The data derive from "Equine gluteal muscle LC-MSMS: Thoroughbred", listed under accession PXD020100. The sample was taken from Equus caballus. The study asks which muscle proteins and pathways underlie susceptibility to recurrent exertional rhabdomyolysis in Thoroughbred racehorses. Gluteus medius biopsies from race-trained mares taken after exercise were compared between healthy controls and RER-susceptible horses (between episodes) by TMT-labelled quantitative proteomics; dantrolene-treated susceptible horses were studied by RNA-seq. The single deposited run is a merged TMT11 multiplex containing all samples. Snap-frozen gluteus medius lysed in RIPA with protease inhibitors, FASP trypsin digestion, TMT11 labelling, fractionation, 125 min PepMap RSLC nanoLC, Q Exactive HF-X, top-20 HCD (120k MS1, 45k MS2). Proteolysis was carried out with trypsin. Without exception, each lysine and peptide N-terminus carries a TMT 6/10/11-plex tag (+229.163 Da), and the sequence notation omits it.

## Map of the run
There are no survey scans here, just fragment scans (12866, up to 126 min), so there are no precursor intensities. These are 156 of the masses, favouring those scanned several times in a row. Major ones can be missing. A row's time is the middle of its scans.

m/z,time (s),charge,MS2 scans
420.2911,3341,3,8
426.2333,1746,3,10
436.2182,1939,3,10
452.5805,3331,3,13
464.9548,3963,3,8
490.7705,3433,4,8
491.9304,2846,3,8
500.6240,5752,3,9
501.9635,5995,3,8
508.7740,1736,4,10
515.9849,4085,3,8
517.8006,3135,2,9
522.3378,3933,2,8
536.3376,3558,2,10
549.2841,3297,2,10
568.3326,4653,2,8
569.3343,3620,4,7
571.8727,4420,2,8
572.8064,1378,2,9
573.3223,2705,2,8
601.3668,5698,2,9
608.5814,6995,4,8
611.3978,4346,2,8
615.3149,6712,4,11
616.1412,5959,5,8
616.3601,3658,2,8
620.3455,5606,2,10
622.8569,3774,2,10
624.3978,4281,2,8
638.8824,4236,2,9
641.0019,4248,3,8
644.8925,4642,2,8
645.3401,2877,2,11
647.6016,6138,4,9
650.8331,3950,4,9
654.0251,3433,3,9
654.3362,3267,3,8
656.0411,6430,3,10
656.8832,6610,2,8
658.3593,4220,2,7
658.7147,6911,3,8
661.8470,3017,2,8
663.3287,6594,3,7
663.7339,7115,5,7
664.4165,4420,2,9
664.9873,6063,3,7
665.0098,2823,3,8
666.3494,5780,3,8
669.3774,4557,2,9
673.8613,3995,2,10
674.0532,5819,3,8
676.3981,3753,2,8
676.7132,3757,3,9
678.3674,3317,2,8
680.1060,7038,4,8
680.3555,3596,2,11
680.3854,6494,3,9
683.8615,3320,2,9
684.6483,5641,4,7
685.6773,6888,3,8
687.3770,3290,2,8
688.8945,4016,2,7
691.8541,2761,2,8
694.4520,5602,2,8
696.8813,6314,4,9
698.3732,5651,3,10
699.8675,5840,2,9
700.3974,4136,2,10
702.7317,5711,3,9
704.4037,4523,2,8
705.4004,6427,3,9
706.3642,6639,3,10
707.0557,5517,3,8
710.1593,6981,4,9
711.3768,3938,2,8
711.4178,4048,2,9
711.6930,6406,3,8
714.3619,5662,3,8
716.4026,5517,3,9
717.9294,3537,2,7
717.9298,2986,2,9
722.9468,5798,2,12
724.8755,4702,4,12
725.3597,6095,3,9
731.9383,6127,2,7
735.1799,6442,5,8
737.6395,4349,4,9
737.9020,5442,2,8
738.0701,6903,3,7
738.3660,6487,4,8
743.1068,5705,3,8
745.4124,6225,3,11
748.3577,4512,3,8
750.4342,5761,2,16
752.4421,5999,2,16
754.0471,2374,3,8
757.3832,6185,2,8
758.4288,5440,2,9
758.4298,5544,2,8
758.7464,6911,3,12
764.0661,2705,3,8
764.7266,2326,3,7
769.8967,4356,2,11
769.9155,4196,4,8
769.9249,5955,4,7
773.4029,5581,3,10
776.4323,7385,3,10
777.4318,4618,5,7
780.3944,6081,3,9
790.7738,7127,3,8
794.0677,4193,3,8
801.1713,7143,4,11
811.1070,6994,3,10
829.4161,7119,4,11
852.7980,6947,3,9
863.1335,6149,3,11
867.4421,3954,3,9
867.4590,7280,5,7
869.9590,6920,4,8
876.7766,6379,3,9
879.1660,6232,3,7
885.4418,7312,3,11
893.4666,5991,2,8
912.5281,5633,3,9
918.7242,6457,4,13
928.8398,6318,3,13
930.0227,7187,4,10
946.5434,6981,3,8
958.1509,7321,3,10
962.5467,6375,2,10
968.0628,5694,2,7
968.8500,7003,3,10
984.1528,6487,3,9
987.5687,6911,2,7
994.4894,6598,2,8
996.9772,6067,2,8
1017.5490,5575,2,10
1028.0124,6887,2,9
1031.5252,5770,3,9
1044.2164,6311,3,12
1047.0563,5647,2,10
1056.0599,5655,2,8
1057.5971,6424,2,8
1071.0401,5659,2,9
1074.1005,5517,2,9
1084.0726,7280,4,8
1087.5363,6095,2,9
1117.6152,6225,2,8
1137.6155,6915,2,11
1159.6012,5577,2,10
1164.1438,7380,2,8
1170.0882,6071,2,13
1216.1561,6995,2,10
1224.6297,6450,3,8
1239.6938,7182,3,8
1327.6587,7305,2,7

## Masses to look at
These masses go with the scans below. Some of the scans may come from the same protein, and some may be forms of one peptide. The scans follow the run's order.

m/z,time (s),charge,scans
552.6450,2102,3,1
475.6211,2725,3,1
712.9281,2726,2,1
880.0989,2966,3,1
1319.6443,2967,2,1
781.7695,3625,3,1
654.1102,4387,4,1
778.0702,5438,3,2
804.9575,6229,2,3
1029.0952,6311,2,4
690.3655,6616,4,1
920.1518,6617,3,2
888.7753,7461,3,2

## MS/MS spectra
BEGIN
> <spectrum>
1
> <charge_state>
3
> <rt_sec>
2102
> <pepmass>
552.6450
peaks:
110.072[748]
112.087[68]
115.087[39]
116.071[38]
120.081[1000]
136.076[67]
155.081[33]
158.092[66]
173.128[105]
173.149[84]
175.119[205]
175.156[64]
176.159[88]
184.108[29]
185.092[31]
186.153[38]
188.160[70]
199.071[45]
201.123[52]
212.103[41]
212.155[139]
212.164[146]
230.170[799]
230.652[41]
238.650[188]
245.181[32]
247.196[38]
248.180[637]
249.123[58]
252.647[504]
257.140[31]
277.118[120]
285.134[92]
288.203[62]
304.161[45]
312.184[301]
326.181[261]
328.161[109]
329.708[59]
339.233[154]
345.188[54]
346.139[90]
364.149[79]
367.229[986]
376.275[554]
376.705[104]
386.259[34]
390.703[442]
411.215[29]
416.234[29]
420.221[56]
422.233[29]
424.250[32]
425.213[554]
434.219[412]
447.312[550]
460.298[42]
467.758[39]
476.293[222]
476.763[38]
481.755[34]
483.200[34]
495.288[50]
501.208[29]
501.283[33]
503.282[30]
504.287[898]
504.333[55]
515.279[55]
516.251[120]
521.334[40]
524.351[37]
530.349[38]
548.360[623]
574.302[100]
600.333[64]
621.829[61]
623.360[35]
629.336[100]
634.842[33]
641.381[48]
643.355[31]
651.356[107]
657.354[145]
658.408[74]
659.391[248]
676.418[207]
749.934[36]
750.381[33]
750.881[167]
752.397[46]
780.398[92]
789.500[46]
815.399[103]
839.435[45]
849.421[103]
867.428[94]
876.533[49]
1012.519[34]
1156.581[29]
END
Rank 1: HHFESLQTAK
Confidence in the match: 0.99
Fragment assignments: imm. H = 110.07; imm. F = 120.08; int SL-CO = 173.13; int SL = 201.12; whole tag = 230.17; int FE-CO = 249.12; b2²⁺ = 252.65; int HF-CO = 257.14; int FE = 277.12; int HF = 285.13; b3²⁺ = 326.18; y4-H2O²⁺ = 329.71; a1 = 339.23; int FES-H2O = 346.14; int FES = 364.15; b1 = 367.23; y1 = 376.28; b4²⁺ = 390.70; b5-H2O²⁺ = 425.21; b5²⁺ = 434.22; y2 = 447.31; a2 = 476.29; b6-H2O²⁺ = 481.76; int HFES = 501.21; b2 = 504.29; y3-H2O = 530.35; y3 = 548.36; a3 = 623.36; b3 = 651.36; y4-H2O = 658.41; y4-NH3 = 659.39; y4 = 676.42; b4 = 780.40; y5 = 789.50; a5 = 839.44; b5-H2O = 849.42; b5 = 867.43; y6 = 876.53

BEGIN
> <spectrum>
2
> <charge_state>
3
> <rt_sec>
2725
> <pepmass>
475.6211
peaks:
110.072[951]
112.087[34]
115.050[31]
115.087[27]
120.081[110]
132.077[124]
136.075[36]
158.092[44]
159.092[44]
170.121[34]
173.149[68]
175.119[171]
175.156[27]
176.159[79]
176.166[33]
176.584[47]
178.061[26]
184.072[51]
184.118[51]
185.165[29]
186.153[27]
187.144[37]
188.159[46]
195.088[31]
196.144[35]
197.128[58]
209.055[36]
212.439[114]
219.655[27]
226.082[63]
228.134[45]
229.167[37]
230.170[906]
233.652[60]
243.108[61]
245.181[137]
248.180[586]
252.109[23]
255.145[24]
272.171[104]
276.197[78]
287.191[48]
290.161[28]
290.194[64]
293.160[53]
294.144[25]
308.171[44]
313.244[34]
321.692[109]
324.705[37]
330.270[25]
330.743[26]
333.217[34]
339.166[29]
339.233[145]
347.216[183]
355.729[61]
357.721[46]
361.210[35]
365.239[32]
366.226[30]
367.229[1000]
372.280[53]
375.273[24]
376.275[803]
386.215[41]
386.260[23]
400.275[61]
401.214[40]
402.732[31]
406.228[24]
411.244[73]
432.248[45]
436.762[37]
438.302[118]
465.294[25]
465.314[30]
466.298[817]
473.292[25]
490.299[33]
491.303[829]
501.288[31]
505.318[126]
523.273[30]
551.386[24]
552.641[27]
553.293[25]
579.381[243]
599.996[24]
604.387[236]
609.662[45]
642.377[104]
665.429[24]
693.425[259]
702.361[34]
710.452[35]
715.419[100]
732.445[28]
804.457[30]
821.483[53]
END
Rank 1: HVLNQIDK
Confidence in the match: 0.99
Fragment assignments: imm. H = 110.07; b1²⁺ = 184.12; int LN = 228.13; whole tag = 230.17; b2²⁺ = 233.65; int NQ = 243.11; b3²⁺ = 290.19; a1 = 339.23; b4²⁺ = 347.22; y4-H2O²⁺ = 357.72; b1 = 367.23; y1 = 376.28; b5-NH3²⁺ = 402.73; b5²⁺ = 411.24; a2 = 438.30; b2 = 466.30; y2-H2O = 473.29; y2 = 491.30; a3 = 551.39; b3 = 579.38; y3 = 604.39; a4 = 665.43; b4 = 693.43; y4-NH3 = 715.42; y4 = 732.45; b5-NH3 = 804.46; b5 = 821.48

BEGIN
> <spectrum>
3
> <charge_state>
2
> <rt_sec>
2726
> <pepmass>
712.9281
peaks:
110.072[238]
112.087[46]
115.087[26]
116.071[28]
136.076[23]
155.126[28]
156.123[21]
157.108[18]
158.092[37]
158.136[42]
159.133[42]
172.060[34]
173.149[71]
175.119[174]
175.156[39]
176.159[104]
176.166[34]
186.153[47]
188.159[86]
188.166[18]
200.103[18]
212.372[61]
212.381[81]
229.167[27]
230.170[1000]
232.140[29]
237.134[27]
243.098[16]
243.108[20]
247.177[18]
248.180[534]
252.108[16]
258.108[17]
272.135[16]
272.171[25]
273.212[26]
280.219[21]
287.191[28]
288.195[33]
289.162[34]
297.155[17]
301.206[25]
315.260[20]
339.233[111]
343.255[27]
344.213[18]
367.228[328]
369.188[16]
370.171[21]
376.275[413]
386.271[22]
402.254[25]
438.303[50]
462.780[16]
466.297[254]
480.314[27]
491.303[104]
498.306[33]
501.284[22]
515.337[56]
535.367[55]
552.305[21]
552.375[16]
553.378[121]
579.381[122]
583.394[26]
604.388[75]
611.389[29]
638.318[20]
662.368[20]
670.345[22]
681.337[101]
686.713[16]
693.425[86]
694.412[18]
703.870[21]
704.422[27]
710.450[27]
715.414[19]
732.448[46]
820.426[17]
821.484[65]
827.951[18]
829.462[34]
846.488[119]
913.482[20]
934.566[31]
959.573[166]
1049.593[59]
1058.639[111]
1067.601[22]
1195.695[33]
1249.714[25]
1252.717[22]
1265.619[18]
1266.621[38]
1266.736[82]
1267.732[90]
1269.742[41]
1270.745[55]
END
The same neutral mass as scan 2, in a different charge state and at about the same time. Shared peaks include that scan's b2, b3, b4, b5, y1, y2, y3 and y4.
Rank 1: HVLNQIDK
Confidence in the match: 0.99
Fragment assignments: imm. H = 110.07; whole tag = 230.17; a1 = 339.23; b1 = 367.23; y1 = 376.28; a2 = 438.30; b2 = 466.30; y2 = 491.30; b3 = 579.38; y3 = 604.39; b4 = 693.43; precursor-NH3²⁺ = 704.42; y4-NH3 = 715.41; y4 = 732.45; b5 = 821.48; y5-NH3 = 829.46; y5 = 846.49; b6 = 934.57; y6 = 959.57; b7 = 1049.59; y7 = 1058.64

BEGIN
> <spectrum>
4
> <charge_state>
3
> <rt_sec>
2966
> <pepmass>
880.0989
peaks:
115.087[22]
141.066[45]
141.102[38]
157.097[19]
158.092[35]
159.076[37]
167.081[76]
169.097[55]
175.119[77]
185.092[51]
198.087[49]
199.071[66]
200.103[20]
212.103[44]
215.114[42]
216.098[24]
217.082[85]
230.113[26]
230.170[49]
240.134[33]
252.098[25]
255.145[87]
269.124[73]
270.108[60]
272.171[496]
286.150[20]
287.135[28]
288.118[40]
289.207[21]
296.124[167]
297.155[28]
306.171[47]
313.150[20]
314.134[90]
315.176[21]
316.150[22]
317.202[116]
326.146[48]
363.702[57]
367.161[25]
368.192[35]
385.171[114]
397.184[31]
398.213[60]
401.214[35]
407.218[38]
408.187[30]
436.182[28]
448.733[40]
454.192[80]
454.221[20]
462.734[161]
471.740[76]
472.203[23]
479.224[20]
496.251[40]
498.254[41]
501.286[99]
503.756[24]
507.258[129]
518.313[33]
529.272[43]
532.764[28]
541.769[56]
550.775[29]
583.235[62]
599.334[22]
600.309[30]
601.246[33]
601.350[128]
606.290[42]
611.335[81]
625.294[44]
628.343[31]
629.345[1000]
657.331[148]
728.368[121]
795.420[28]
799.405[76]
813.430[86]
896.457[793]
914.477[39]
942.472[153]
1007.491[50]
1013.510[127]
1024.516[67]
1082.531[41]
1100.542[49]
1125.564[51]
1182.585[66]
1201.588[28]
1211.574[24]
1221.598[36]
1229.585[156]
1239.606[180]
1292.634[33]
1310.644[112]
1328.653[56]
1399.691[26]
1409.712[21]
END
Rank 1: SPSQPSEASEVAGGTQPAAGAQEPR
Confidence in the match: 0.99
Fragment assignments: int AS-H2O = 141.07; int PA-CO = 141.10; int PS-CO = 157.10; y1-NH3 = 158.09; int AS = 159.08; int PS-H2O = 167.08; int PA = 169.10; y1 = 175.12; int PS = 185.09; int SQ-H2O = 198.09; int SE-H2O = 199.07; int AQ = 200.10; int TQ-H2O = 212.10; int SQ = 216.10; int SE = 217.08; int TQ = 230.11; whole tag = 230.17; int PAA = 240.13; y2-NH3 = 255.15; int GTQ-H2O = 269.12; int SEA-H2O = 270.11; y2 = 272.17; int GTQ = 287.14; int SEA = 288.12; a1 = 289.21; int PSE-H2O = 296.12; int QPA = 297.16; int PSQ = 313.15; int PSE = 314.13; int SEV = 316.15; b1 = 317.20; int QPAA = 368.19; int PSEA = 385.17; y3 = 401.21; y9²⁺ = 448.73; int PSEAS = 472.20; int PAAGAQ = 496.25; b3 = 501.29; y10-H2O²⁺ = 503.76; y4 = 529.27; y5 = 600.31; int PSEASE = 601.25; a4 = 601.35; b4-H2O = 611.34; b4 = 629.35; y6 = 657.33; y7 = 728.37; b6-H2O = 795.42; y8 = 799.41; b6 = 813.43; y9 = 896.46; a7 = 914.48; b7 = 942.47; y10-NH3 = 1007.49; b8 = 1013.51; y10 = 1024.52; b9-H2O = 1082.53; b9 = 1100.54; y11 = 1125.56; y12 = 1182.59; a10 = 1201.59; b10-H2O = 1211.57; y13-H2O = 1221.60; b10 = 1229.59; y13 = 1239.61; y14-H2O = 1292.63; y14 = 1310.64; b11 = 1328.65; b12 = 1399.69; y15 = 1409.71

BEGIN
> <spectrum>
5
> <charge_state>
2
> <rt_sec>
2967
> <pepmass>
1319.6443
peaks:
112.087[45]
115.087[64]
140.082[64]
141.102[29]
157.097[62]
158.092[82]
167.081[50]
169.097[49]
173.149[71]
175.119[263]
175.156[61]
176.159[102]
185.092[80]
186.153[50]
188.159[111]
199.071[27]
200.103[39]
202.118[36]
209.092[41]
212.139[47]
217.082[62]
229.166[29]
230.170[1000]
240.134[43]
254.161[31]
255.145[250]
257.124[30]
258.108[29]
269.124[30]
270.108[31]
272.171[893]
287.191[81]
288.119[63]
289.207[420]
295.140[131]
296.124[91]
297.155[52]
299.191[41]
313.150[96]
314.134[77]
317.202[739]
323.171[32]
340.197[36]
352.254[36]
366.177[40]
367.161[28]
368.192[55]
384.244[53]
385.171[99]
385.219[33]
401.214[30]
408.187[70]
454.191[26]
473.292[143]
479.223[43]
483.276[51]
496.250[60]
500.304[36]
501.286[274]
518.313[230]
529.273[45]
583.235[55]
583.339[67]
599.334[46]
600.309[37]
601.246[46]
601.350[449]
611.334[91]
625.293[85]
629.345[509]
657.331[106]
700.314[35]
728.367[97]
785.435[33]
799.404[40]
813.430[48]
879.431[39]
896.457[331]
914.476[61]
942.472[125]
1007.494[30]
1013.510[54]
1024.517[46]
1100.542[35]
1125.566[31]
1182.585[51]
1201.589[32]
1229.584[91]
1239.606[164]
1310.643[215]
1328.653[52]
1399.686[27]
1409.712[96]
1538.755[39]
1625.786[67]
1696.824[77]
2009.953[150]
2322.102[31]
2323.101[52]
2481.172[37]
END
Same neutral mass as scan 4, at another charge and at about the same time. Shared peaks include scan 4's y8, y9, y10, y11, y12, y13, y14 and y15.
Rank 1: SPSQPSEASEVAGGTQPAAGAQEPR
Confidence in the match: 0.99
Fragment assignments: imm. R-NH3 = 112.09; int PA-CO = 141.10; int PS-CO = 157.10; y1-NH3 = 158.09; int PS-H2O = 167.08; int PA = 169.10; y1 = 175.12; int PS = 185.09; int SE-H2O = 199.07; int AQ = 200.10; int SE = 217.08; whole tag = 230.17; int PAA = 240.13; y2-H2O = 254.16; y2-NH3 = 255.15; int GAQ = 257.12; int QE = 258.11; int SEA-H2O = 270.11; y2 = 272.17; int SEA = 288.12; a1 = 289.21; int PSQ-H2O = 295.14; int PSE-H2O = 296.12; int QPA = 297.16; int PSQ = 313.15; int PSE = 314.13; b1 = 317.20; int QPAA = 368.19; int PSEA = 385.17; y3 = 401.21; a3 = 473.29; b3-H2O = 483.28; int PAAGAQ = 496.25; b3 = 501.29; y4 = 529.27; y5 = 600.31; int PSEASE = 601.25; a4 = 601.35; b4-H2O = 611.33; b4 = 629.35; y6 = 657.33; y7 = 728.37; a6 = 785.44; y8 = 799.40; b6 = 813.43; y9-NH3 = 879.43; y9 = 896.46; a7 = 914.48; b7 = 942.47; y10-NH3 = 1007.49; b8 = 1013.51; y10 = 1024.52; b9 = 1100.54; y11 = 1125.57; y12 = 1182.59; a10 = 1201.59; b10 = 1229.58; y13 = 1239.61; y14 = 1310.64; b11 = 1328.65; b12 = 1399.69; y15 = 1409.71; y16 = 1538.76; y17 = 1625.79; y18 = 1696.82; y21 = 2009.95; y24 = 2322.10; y24 13C = 2323.10

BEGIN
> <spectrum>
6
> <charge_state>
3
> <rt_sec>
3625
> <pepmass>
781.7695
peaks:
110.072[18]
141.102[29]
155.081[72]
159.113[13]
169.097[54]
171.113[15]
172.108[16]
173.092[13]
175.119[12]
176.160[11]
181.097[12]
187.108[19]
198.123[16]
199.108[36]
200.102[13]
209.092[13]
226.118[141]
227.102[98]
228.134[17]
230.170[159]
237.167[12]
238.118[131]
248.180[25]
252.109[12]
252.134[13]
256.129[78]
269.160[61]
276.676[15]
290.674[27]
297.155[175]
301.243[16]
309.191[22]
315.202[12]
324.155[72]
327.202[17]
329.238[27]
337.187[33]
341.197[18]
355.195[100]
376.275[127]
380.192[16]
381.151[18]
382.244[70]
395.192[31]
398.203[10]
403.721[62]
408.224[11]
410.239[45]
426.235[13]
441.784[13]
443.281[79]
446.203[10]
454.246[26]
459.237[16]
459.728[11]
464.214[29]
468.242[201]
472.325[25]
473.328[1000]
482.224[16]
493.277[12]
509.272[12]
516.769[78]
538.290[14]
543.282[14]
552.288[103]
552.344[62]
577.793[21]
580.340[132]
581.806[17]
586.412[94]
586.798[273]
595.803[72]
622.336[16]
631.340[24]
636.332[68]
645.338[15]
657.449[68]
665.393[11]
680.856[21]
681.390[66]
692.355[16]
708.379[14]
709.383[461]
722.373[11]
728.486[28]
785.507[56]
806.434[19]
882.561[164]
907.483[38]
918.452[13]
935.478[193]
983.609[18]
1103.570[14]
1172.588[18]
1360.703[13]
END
Rank 1: VNHEPEPASVATPGAALPK
Confidence in the match: 0.99
Fragment assignments: imm. H = 110.07; int PA-CO = 141.10; int PG = 155.08; int SV-CO = 159.11; int PA = 169.10; int VA = 171.11; int AT = 173.09; int TP-H2O = 181.10; int SV = 187.11; int TP = 199.11; int GAA = 200.10; int EP-H2O = 209.09; int PGA = 226.12; int EP = 227.10; whole tag = 230.17; y2²⁺ = 237.17; int PAS-H2O = 238.12; int NH = 252.11; int PAS = 256.13; b3²⁺ = 290.67; int PGAA = 297.16; a1 = 301.24; int PEP = 324.16; b1 = 329.24; b4²⁺ = 355.20; y1 = 376.28; int NHE = 381.15; int PEPA = 395.19; b5²⁺ = 403.72; int PGAAL = 410.24; int PASVA = 426.24; y7²⁺ = 441.78; b2 = 443.28; b6-H2O²⁺ = 459.24; b6-NH3²⁺ = 459.73; b6²⁺ = 468.24; y2 = 473.33; int PEPAS = 482.22; b7²⁺ = 516.77; b8-H2O²⁺ = 543.28; b8²⁺ = 552.29; a3 = 552.34; b3 = 580.34; y3 = 586.41; b9-H2O²⁺ = 586.80; b9²⁺ = 595.80; b10-H2O²⁺ = 636.33; b10²⁺ = 645.34; y4 = 657.45; b11²⁺ = 680.86; a4 = 681.39; b4-NH3 = 692.36; b4 = 709.38; b12-H2O²⁺ = 722.37; y5 = 728.49; y6 = 785.51; b5 = 806.43; y7 = 882.56; a6 = 907.48; b6-NH3 = 918.45; b6 = 935.48; y8 = 983.61; b8 = 1103.57; b9-H2O = 1172.59; b11 = 1360.70

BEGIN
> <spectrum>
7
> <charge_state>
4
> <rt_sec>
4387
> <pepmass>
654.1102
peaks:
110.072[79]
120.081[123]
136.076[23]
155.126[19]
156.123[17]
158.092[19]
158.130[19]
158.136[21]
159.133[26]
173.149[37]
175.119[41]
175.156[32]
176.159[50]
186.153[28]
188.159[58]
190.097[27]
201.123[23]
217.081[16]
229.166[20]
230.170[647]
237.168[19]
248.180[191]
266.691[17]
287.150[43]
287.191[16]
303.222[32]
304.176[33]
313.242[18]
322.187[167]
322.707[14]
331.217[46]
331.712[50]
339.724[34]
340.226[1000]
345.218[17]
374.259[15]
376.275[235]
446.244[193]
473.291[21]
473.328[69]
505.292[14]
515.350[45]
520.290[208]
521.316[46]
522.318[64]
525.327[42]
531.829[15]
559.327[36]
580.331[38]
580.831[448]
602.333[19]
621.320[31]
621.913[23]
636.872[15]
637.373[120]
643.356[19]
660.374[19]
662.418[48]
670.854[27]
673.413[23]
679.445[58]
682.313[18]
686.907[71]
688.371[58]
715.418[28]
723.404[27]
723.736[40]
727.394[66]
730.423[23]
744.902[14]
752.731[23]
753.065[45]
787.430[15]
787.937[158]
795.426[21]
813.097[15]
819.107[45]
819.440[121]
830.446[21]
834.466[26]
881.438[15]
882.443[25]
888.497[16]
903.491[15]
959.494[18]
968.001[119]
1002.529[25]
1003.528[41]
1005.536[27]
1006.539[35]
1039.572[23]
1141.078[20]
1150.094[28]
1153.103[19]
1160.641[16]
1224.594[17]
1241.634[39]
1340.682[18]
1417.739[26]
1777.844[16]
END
Rank 1: TDLEKDIVSDTSGDFRK
Confidence in the match: 0.99
Fragment assignments: imm. F = 120.08; int DT = 217.08; whole tag = 230.17; y2²⁺ = 266.69; a1 = 303.22; int FR = 304.18; b1 = 331.22; y3-NH3²⁺ = 331.71; y3²⁺ = 340.23; y1 = 376.28; b2 = 446.24; int KD = 473.29; y2-NH3 = 515.35; y7²⁺ = 520.29; b3 = 559.33; b6²⁺ = 580.83; int EKD = 602.33; y9²⁺ = 621.32; b7²⁺ = 637.37; a4 = 660.37; y3-NH3 = 662.42; y10²⁺ = 670.85; y3 = 679.45; b8²⁺ = 686.91; b4 = 688.37; int DLEK = 715.42; y15³⁺ = 723.40; y15³⁺ 13C = 723.74; y11²⁺ = 727.39; b9²⁺ = 730.42; b10²⁺ = 787.94; y5-NH3 = 834.47; b14-NH3²⁺ = 959.49; b14²⁺ = 968.00; y7 = 1039.57; y9-NH3 = 1224.59; y9 = 1241.63

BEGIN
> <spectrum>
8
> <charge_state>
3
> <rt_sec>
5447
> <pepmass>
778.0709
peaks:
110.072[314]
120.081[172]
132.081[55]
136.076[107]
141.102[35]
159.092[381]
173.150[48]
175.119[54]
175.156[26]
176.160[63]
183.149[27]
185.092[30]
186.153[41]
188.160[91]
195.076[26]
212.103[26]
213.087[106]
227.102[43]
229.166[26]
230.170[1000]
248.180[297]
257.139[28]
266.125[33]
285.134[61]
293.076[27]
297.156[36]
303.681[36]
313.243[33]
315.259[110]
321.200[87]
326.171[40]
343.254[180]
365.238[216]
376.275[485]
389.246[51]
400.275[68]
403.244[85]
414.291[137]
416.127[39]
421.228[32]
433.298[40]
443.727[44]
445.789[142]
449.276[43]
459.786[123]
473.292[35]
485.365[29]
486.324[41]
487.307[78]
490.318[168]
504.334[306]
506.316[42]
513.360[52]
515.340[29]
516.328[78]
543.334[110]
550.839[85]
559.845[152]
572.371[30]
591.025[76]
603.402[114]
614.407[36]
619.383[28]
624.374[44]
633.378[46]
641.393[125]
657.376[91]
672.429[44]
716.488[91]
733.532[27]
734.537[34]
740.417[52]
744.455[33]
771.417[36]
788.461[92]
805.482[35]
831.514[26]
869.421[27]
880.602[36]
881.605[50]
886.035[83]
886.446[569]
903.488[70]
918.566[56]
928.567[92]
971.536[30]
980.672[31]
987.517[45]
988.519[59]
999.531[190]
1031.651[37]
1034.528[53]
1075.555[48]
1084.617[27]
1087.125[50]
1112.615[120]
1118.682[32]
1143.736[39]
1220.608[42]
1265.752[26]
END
Rank 1: IAENNDLLWMDFHQK
Confidence in the match: 0.99
Fragment assignments: imm. H = 110.07; imm. F = 120.08; imm. W = 159.09; whole tag = 230.17; int FH-CO = 257.14; int HQ = 266.13; int FH = 285.13; a1 = 315.26; y3²⁺ = 321.20; b1 = 343.25; y1 = 376.28; b2 = 414.29; y2-H2O = 486.32; y2-NH3 = 487.31; y2 = 504.33; a3 = 515.34; b3 = 543.33; y3 = 641.39; b4 = 657.38; b5 = 771.42; y4 = 788.46; b6-NH3 = 869.42; b6 = 886.45; y5 = 903.49; a7 = 971.54; b7 = 999.53; y6 = 1034.53; a8 = 1084.62; b8 = 1112.62; y7 = 1220.61

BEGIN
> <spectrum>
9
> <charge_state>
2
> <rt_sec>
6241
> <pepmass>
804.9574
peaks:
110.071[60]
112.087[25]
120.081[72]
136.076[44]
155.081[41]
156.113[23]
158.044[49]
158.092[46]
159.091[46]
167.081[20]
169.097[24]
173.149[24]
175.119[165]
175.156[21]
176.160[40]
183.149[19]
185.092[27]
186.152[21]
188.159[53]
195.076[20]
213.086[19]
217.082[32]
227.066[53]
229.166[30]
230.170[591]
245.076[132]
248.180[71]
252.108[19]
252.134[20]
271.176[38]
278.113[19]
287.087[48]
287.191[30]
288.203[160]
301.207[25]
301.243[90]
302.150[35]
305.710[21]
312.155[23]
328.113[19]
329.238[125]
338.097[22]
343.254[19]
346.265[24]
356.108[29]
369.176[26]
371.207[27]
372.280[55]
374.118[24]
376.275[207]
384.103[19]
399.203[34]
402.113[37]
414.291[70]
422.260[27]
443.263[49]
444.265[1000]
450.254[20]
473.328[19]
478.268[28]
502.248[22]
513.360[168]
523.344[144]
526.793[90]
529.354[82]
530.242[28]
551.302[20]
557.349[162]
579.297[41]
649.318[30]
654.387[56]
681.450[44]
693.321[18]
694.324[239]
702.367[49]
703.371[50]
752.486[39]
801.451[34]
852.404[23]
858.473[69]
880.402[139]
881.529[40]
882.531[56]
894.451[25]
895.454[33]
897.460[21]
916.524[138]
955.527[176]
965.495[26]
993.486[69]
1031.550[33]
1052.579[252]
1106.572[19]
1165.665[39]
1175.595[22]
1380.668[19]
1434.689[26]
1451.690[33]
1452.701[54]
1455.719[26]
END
Rank 1: VDLPPGFMFK
Confidence in the match: 0.99
Fragment assignments: imm. F = 120.08; whole tag = 230.17; int PPG = 252.13; a1 = 301.24; int PGF = 302.15; b1 = 329.24; y1 = 376.28; int PPGF = 399.20; b2 = 444.27; y6²⁺ = 478.27; y2 = 523.34; y7²⁺ = 526.79; a3 = 529.35; int PPGFM = 530.24; b3 = 557.35; y3 = 654.39; y4 = 801.45; y5 = 858.47; y7 = 1052.58; y8 = 1165.67
Apparently also in the isolation window: GYEDWLLSEIR (2+), giving y1 = 175.12; y2 = 288.20; b2 = 450.25; b3 = 579.30; b4 = 694.32; b5 = 880.40; y7 = 916.52; b6 = 993.49; y8 = 1031.55; b7 = 1106.57

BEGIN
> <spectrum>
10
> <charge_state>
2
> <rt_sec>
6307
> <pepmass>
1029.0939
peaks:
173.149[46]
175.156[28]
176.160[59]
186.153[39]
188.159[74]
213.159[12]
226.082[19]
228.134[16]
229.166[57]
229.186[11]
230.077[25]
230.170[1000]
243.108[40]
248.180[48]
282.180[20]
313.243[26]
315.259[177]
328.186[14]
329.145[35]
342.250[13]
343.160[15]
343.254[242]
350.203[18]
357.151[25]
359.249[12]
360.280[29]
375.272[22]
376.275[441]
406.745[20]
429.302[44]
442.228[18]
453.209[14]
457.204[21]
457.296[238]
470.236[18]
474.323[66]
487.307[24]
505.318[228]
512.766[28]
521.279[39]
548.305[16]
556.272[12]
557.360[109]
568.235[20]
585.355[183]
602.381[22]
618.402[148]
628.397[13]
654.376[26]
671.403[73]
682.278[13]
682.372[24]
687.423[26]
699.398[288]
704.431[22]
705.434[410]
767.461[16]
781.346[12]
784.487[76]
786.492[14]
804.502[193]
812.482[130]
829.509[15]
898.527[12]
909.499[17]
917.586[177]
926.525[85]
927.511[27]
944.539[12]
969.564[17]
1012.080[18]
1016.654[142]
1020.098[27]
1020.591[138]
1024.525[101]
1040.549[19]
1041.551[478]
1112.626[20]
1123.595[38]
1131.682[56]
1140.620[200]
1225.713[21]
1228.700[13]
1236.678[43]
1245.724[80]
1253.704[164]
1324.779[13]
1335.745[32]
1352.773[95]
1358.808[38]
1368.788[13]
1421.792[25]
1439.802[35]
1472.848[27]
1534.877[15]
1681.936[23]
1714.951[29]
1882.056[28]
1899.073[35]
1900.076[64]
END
Rank 1: LNQNLNDVLVSLEK
Confidence in the match: 0.99
Fragment assignments: int VL = 213.16; int NL = 228.13; int ND = 230.08; whole tag = 230.17; int NQ = 243.11; a1 = 315.26; int DVL = 328.19; int NDV = 329.15; int LND = 343.16; b1 = 343.25; int NQN = 357.15; y1-NH3 = 359.25; y1 = 376.28; a2 = 429.30; int LNDV = 442.23; int NLND = 457.20; b2 = 457.30; int NQNL = 470.24; y2-H2O = 487.31; y2 = 505.32; a3 = 557.36; b3 = 585.36; y3 = 618.40; a4 = 671.40; b4-NH3 = 682.37; y4-H2O = 687.42; b4 = 699.40; y4 = 705.43; a5 = 784.49; y5-H2O = 786.49; y5 = 804.50; b5 = 812.48; a6 = 898.53; b6-NH3 = 909.50; y6 = 917.59; b6 = 926.53; y7 = 1016.65; precursor-H2O²⁺ = 1020.10; precursor-NH3²⁺ = 1020.59; b7-NH3 = 1024.53; b7 = 1041.55; a8 = 1112.63; b8-NH3 = 1123.60; y8 = 1131.68; b8 = 1140.62; a9 = 1225.71; y9-NH3 = 1228.70; b9-NH3 = 1236.68; y9 = 1245.72; b9 = 1253.70; a10 = 1324.78; b10-NH3 = 1335.75; b10 = 1352.77; y10 = 1358.81; b11-H2O = 1421.79; b11 = 1439.80; y11 = 1472.85; b12-H2O = 1534.88; b13 = 1681.94; y13 = 1714.95

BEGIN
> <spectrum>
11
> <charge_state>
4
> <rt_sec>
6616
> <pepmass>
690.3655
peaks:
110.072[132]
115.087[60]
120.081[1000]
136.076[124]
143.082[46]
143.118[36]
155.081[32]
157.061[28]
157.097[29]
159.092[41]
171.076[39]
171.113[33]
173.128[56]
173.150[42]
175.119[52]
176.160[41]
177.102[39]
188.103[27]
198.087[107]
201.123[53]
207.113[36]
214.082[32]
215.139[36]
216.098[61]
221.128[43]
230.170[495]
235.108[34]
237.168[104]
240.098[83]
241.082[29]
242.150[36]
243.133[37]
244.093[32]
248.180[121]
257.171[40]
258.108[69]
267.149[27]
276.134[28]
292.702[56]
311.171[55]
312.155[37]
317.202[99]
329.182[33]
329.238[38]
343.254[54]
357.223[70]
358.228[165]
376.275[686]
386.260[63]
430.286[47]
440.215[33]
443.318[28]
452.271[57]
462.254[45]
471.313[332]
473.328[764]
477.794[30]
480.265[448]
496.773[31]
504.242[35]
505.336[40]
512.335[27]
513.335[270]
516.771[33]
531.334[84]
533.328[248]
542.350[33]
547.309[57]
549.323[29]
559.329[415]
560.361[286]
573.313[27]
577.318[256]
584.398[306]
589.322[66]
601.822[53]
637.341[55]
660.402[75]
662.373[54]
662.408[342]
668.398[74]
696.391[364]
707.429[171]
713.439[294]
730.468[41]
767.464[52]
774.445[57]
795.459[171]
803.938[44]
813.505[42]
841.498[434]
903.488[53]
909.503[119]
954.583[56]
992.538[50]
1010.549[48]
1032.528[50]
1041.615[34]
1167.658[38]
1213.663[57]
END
Rank 1: VGFYVNTFQSIAGLEENFHK
Confidence in the match: 0.99
Fragment assignments: imm. H = 110.07; imm. F = 120.08; imm. Y = 136.08; whole tag = 230.17; int IAG = 242.15; y2²⁺ = 257.17; int QSI-H2O = 311.17; int QSI = 329.18; b1 = 329.24; y1 = 376.28; b2 = 386.26; a3 = 505.34; y2 = 513.34; y6²⁺ = 516.77; b3 = 533.33; y7²⁺ = 573.31; y8²⁺ = 601.82; y9²⁺ = 637.34; y3 = 660.40; a4 = 668.40; b4 = 696.39; a5 = 767.46; y4 = 774.45; b5 = 795.46; y5 = 903.49; b6 = 909.50; b7-H2O = 992.54; b7 = 1010.55; y6 = 1032.53

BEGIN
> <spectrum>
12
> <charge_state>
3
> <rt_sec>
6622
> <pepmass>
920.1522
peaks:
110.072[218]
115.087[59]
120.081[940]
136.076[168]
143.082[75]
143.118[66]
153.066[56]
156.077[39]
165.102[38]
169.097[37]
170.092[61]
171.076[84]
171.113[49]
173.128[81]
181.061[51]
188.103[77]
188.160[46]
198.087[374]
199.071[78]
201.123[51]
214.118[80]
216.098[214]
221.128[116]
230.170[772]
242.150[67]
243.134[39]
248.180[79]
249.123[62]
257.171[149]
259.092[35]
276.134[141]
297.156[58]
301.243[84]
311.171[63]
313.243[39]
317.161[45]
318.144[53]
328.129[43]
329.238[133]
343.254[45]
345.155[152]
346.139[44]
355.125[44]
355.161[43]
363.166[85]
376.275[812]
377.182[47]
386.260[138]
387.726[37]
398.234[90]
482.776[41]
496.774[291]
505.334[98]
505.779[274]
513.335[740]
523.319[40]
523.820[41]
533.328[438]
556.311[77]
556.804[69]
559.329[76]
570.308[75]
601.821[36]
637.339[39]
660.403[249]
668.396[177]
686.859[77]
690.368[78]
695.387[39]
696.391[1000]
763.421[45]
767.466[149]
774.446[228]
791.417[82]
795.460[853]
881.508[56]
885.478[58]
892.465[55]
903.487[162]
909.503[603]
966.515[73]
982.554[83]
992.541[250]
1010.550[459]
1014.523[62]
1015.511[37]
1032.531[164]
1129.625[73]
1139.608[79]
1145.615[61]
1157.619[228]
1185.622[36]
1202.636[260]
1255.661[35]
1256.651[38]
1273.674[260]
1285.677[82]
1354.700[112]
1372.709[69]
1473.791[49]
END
Same neutral mass as scan 11, in a different charge state and at about the same time. The peaks in common include that scan's y2, y2²⁺, y3, y4, y5, y6, y8²⁺ and y9²⁺.
Rank 1: VGFYVNTFQSIAGLEENFHK
Confidence in the match: 0.99
Fragment assignments: imm. H = 110.07; imm. F = 120.08; imm. Y = 136.08; int GL-CO = 143.12; int GL = 171.11; int SI-CO = 173.13; int NT-CO = 188.10; int NT-H2O = 198.09; int SI = 201.12; int VN = 214.12; int NT = 216.10; int TF-CO = 221.13; whole tag = 230.17; int IAG = 242.15; int LE = 243.13; int TF = 249.12; y2²⁺ = 257.17; int EE = 259.09; int FQ = 276.13; a1 = 301.24; b1 = 329.24; int NTF-H2O = 345.16; int NTF = 363.17; y1 = 376.28; int YVN = 377.18; b2 = 386.26; y4²⁺ = 387.73; a3 = 505.33; y2 = 513.34; b3 = 533.33; y8²⁺ = 601.82; y9²⁺ = 637.34; y3 = 660.40; a4 = 668.40; b4 = 696.39; a5 = 767.47; y4 = 774.45; b5 = 795.46; a6 = 881.51; y5-H2O = 885.48; y5 = 903.49; b6 = 909.50; a7 = 982.55; b7-H2O = 992.54; b7 = 1010.55; y6-H2O = 1014.52; y6-NH3 = 1015.51; y6 = 1032.53; a8 = 1129.63; b8-H2O = 1139.61; y7 = 1145.62; b8 = 1157.62; y8 = 1202.64; y9-H2O = 1255.66; y9-NH3 = 1256.65; y9 = 1273.67; b9 = 1285.68; b10-H2O = 1354.70; b10 = 1372.71; y11 = 1473.79

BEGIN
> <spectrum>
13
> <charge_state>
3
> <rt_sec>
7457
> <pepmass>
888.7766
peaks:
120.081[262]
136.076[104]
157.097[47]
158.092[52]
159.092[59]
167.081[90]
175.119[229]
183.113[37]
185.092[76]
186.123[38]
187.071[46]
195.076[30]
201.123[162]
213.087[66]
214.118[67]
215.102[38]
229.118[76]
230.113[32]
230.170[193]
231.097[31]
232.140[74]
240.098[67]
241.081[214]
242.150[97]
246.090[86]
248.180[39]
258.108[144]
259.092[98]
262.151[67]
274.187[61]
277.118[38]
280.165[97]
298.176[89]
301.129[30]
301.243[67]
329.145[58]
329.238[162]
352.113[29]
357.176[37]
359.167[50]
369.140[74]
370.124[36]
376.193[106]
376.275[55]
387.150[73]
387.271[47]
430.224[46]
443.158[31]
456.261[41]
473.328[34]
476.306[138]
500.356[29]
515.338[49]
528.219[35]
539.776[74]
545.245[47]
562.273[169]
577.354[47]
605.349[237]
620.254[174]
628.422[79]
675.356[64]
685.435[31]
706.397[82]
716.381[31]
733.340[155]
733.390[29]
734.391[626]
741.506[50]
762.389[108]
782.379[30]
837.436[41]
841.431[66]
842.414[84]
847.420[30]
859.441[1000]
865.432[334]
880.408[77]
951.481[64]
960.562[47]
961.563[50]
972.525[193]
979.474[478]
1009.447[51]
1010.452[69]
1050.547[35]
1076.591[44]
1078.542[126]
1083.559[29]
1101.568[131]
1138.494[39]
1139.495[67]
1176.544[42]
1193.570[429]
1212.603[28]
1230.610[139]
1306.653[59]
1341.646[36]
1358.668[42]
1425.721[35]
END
Rank 1: VFEEMNVDLQEELPSLWNSR
Confidence in the match: 0.99
Fragment assignments: imm. F = 120.08; int PS-CO = 157.10; y1-NH3 = 158.09; imm. W = 159.09; int PS-H2O = 167.08; y1 = 175.12; int SL-H2O = 183.11; int PS = 185.09; int NV-CO = 186.12; int SL = 201.12; int NV = 214.12; int VD = 215.10; int DL = 229.12; int QE-CO = 230.11; whole tag = 230.17; int EE-CO = 231.10; int QE-H2O = 240.10; int EE-H2O = 241.08; int LQ = 242.15; int MN = 246.09; int QE = 258.11; int EE = 259.09; y2 = 262.15; int FE = 277.12; int LPS-H2O = 280.17; int LPS = 298.18; int WN = 301.13; a1 = 301.24; int NVD = 329.15; b1 = 329.24; int DLQ = 357.18; y3-NH3 = 359.17; int QEE-H2O = 369.14; y3 = 376.19; int QEE = 387.15; y7²⁺ = 430.22; b2 = 476.31; y4-NH3 = 545.25; y4 = 562.27; a3 = 577.35; b3 = 605.35; y5 = 675.36; a4 = 706.40; b4-H2O = 716.38; b4 = 734.39; y6 = 762.39; a5 = 837.44; y7-H2O = 841.43; y7-NH3 = 842.41; b5-H2O = 847.42; y7 = 859.44; b5 = 865.43; a6 = 951.48; y8 = 972.53; b6 = 979.47; a7 = 1050.55; b7 = 1078.54; y9-H2O = 1083.56; y9 = 1101.57; b8-NH3 = 1176.54; b8 = 1193.57; y10-H2O = 1212.60; y10 = 1230.61; b9 = 1306.65; y11-NH3 = 1341.65; y11 = 1358.67

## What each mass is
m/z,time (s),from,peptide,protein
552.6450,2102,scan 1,HHFESLQTAK,BIN1
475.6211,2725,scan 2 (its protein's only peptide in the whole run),HVLNQIDK,AHSG (rests on one peptide)
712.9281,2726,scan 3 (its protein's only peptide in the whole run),HVLNQIDK,AHSG (rests on one peptide)
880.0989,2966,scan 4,SPSQPSEASEVAGGTQPAAGAQEPR,BIN1
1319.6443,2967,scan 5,SPSQPSEASEVAGGTQPAAGAQEPR,BIN1
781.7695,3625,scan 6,VNHEPEPASVATPGAALPK,BIN1
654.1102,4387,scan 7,TDLEKDIVSDTSGDFRK,ANXA2
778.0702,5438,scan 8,IAENNDLLWMDFHQK,BIN1
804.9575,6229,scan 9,VDLPPGFMFK,BIN1
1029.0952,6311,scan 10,LNQNLNDVLVSLEK,BIN1
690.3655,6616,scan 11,VGFYVNTFQSIAGLEENFHK,BIN1
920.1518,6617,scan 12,VGFYVNTFQSIAGLEENFHK,BIN1
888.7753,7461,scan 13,VFEEMNVDLQEELPSLWNSR,BIN1

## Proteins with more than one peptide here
- Scans 1, 4, 5, 6, 8, 9, 10, 11, 12 and 13: 8 peptides of Bridging integrator 1 (BIN1, A0A3Q2IC97). These scans cover residues 107-121, 159-168, 188-227, 232-245, 301-344 and 381-390 of its 459 residues.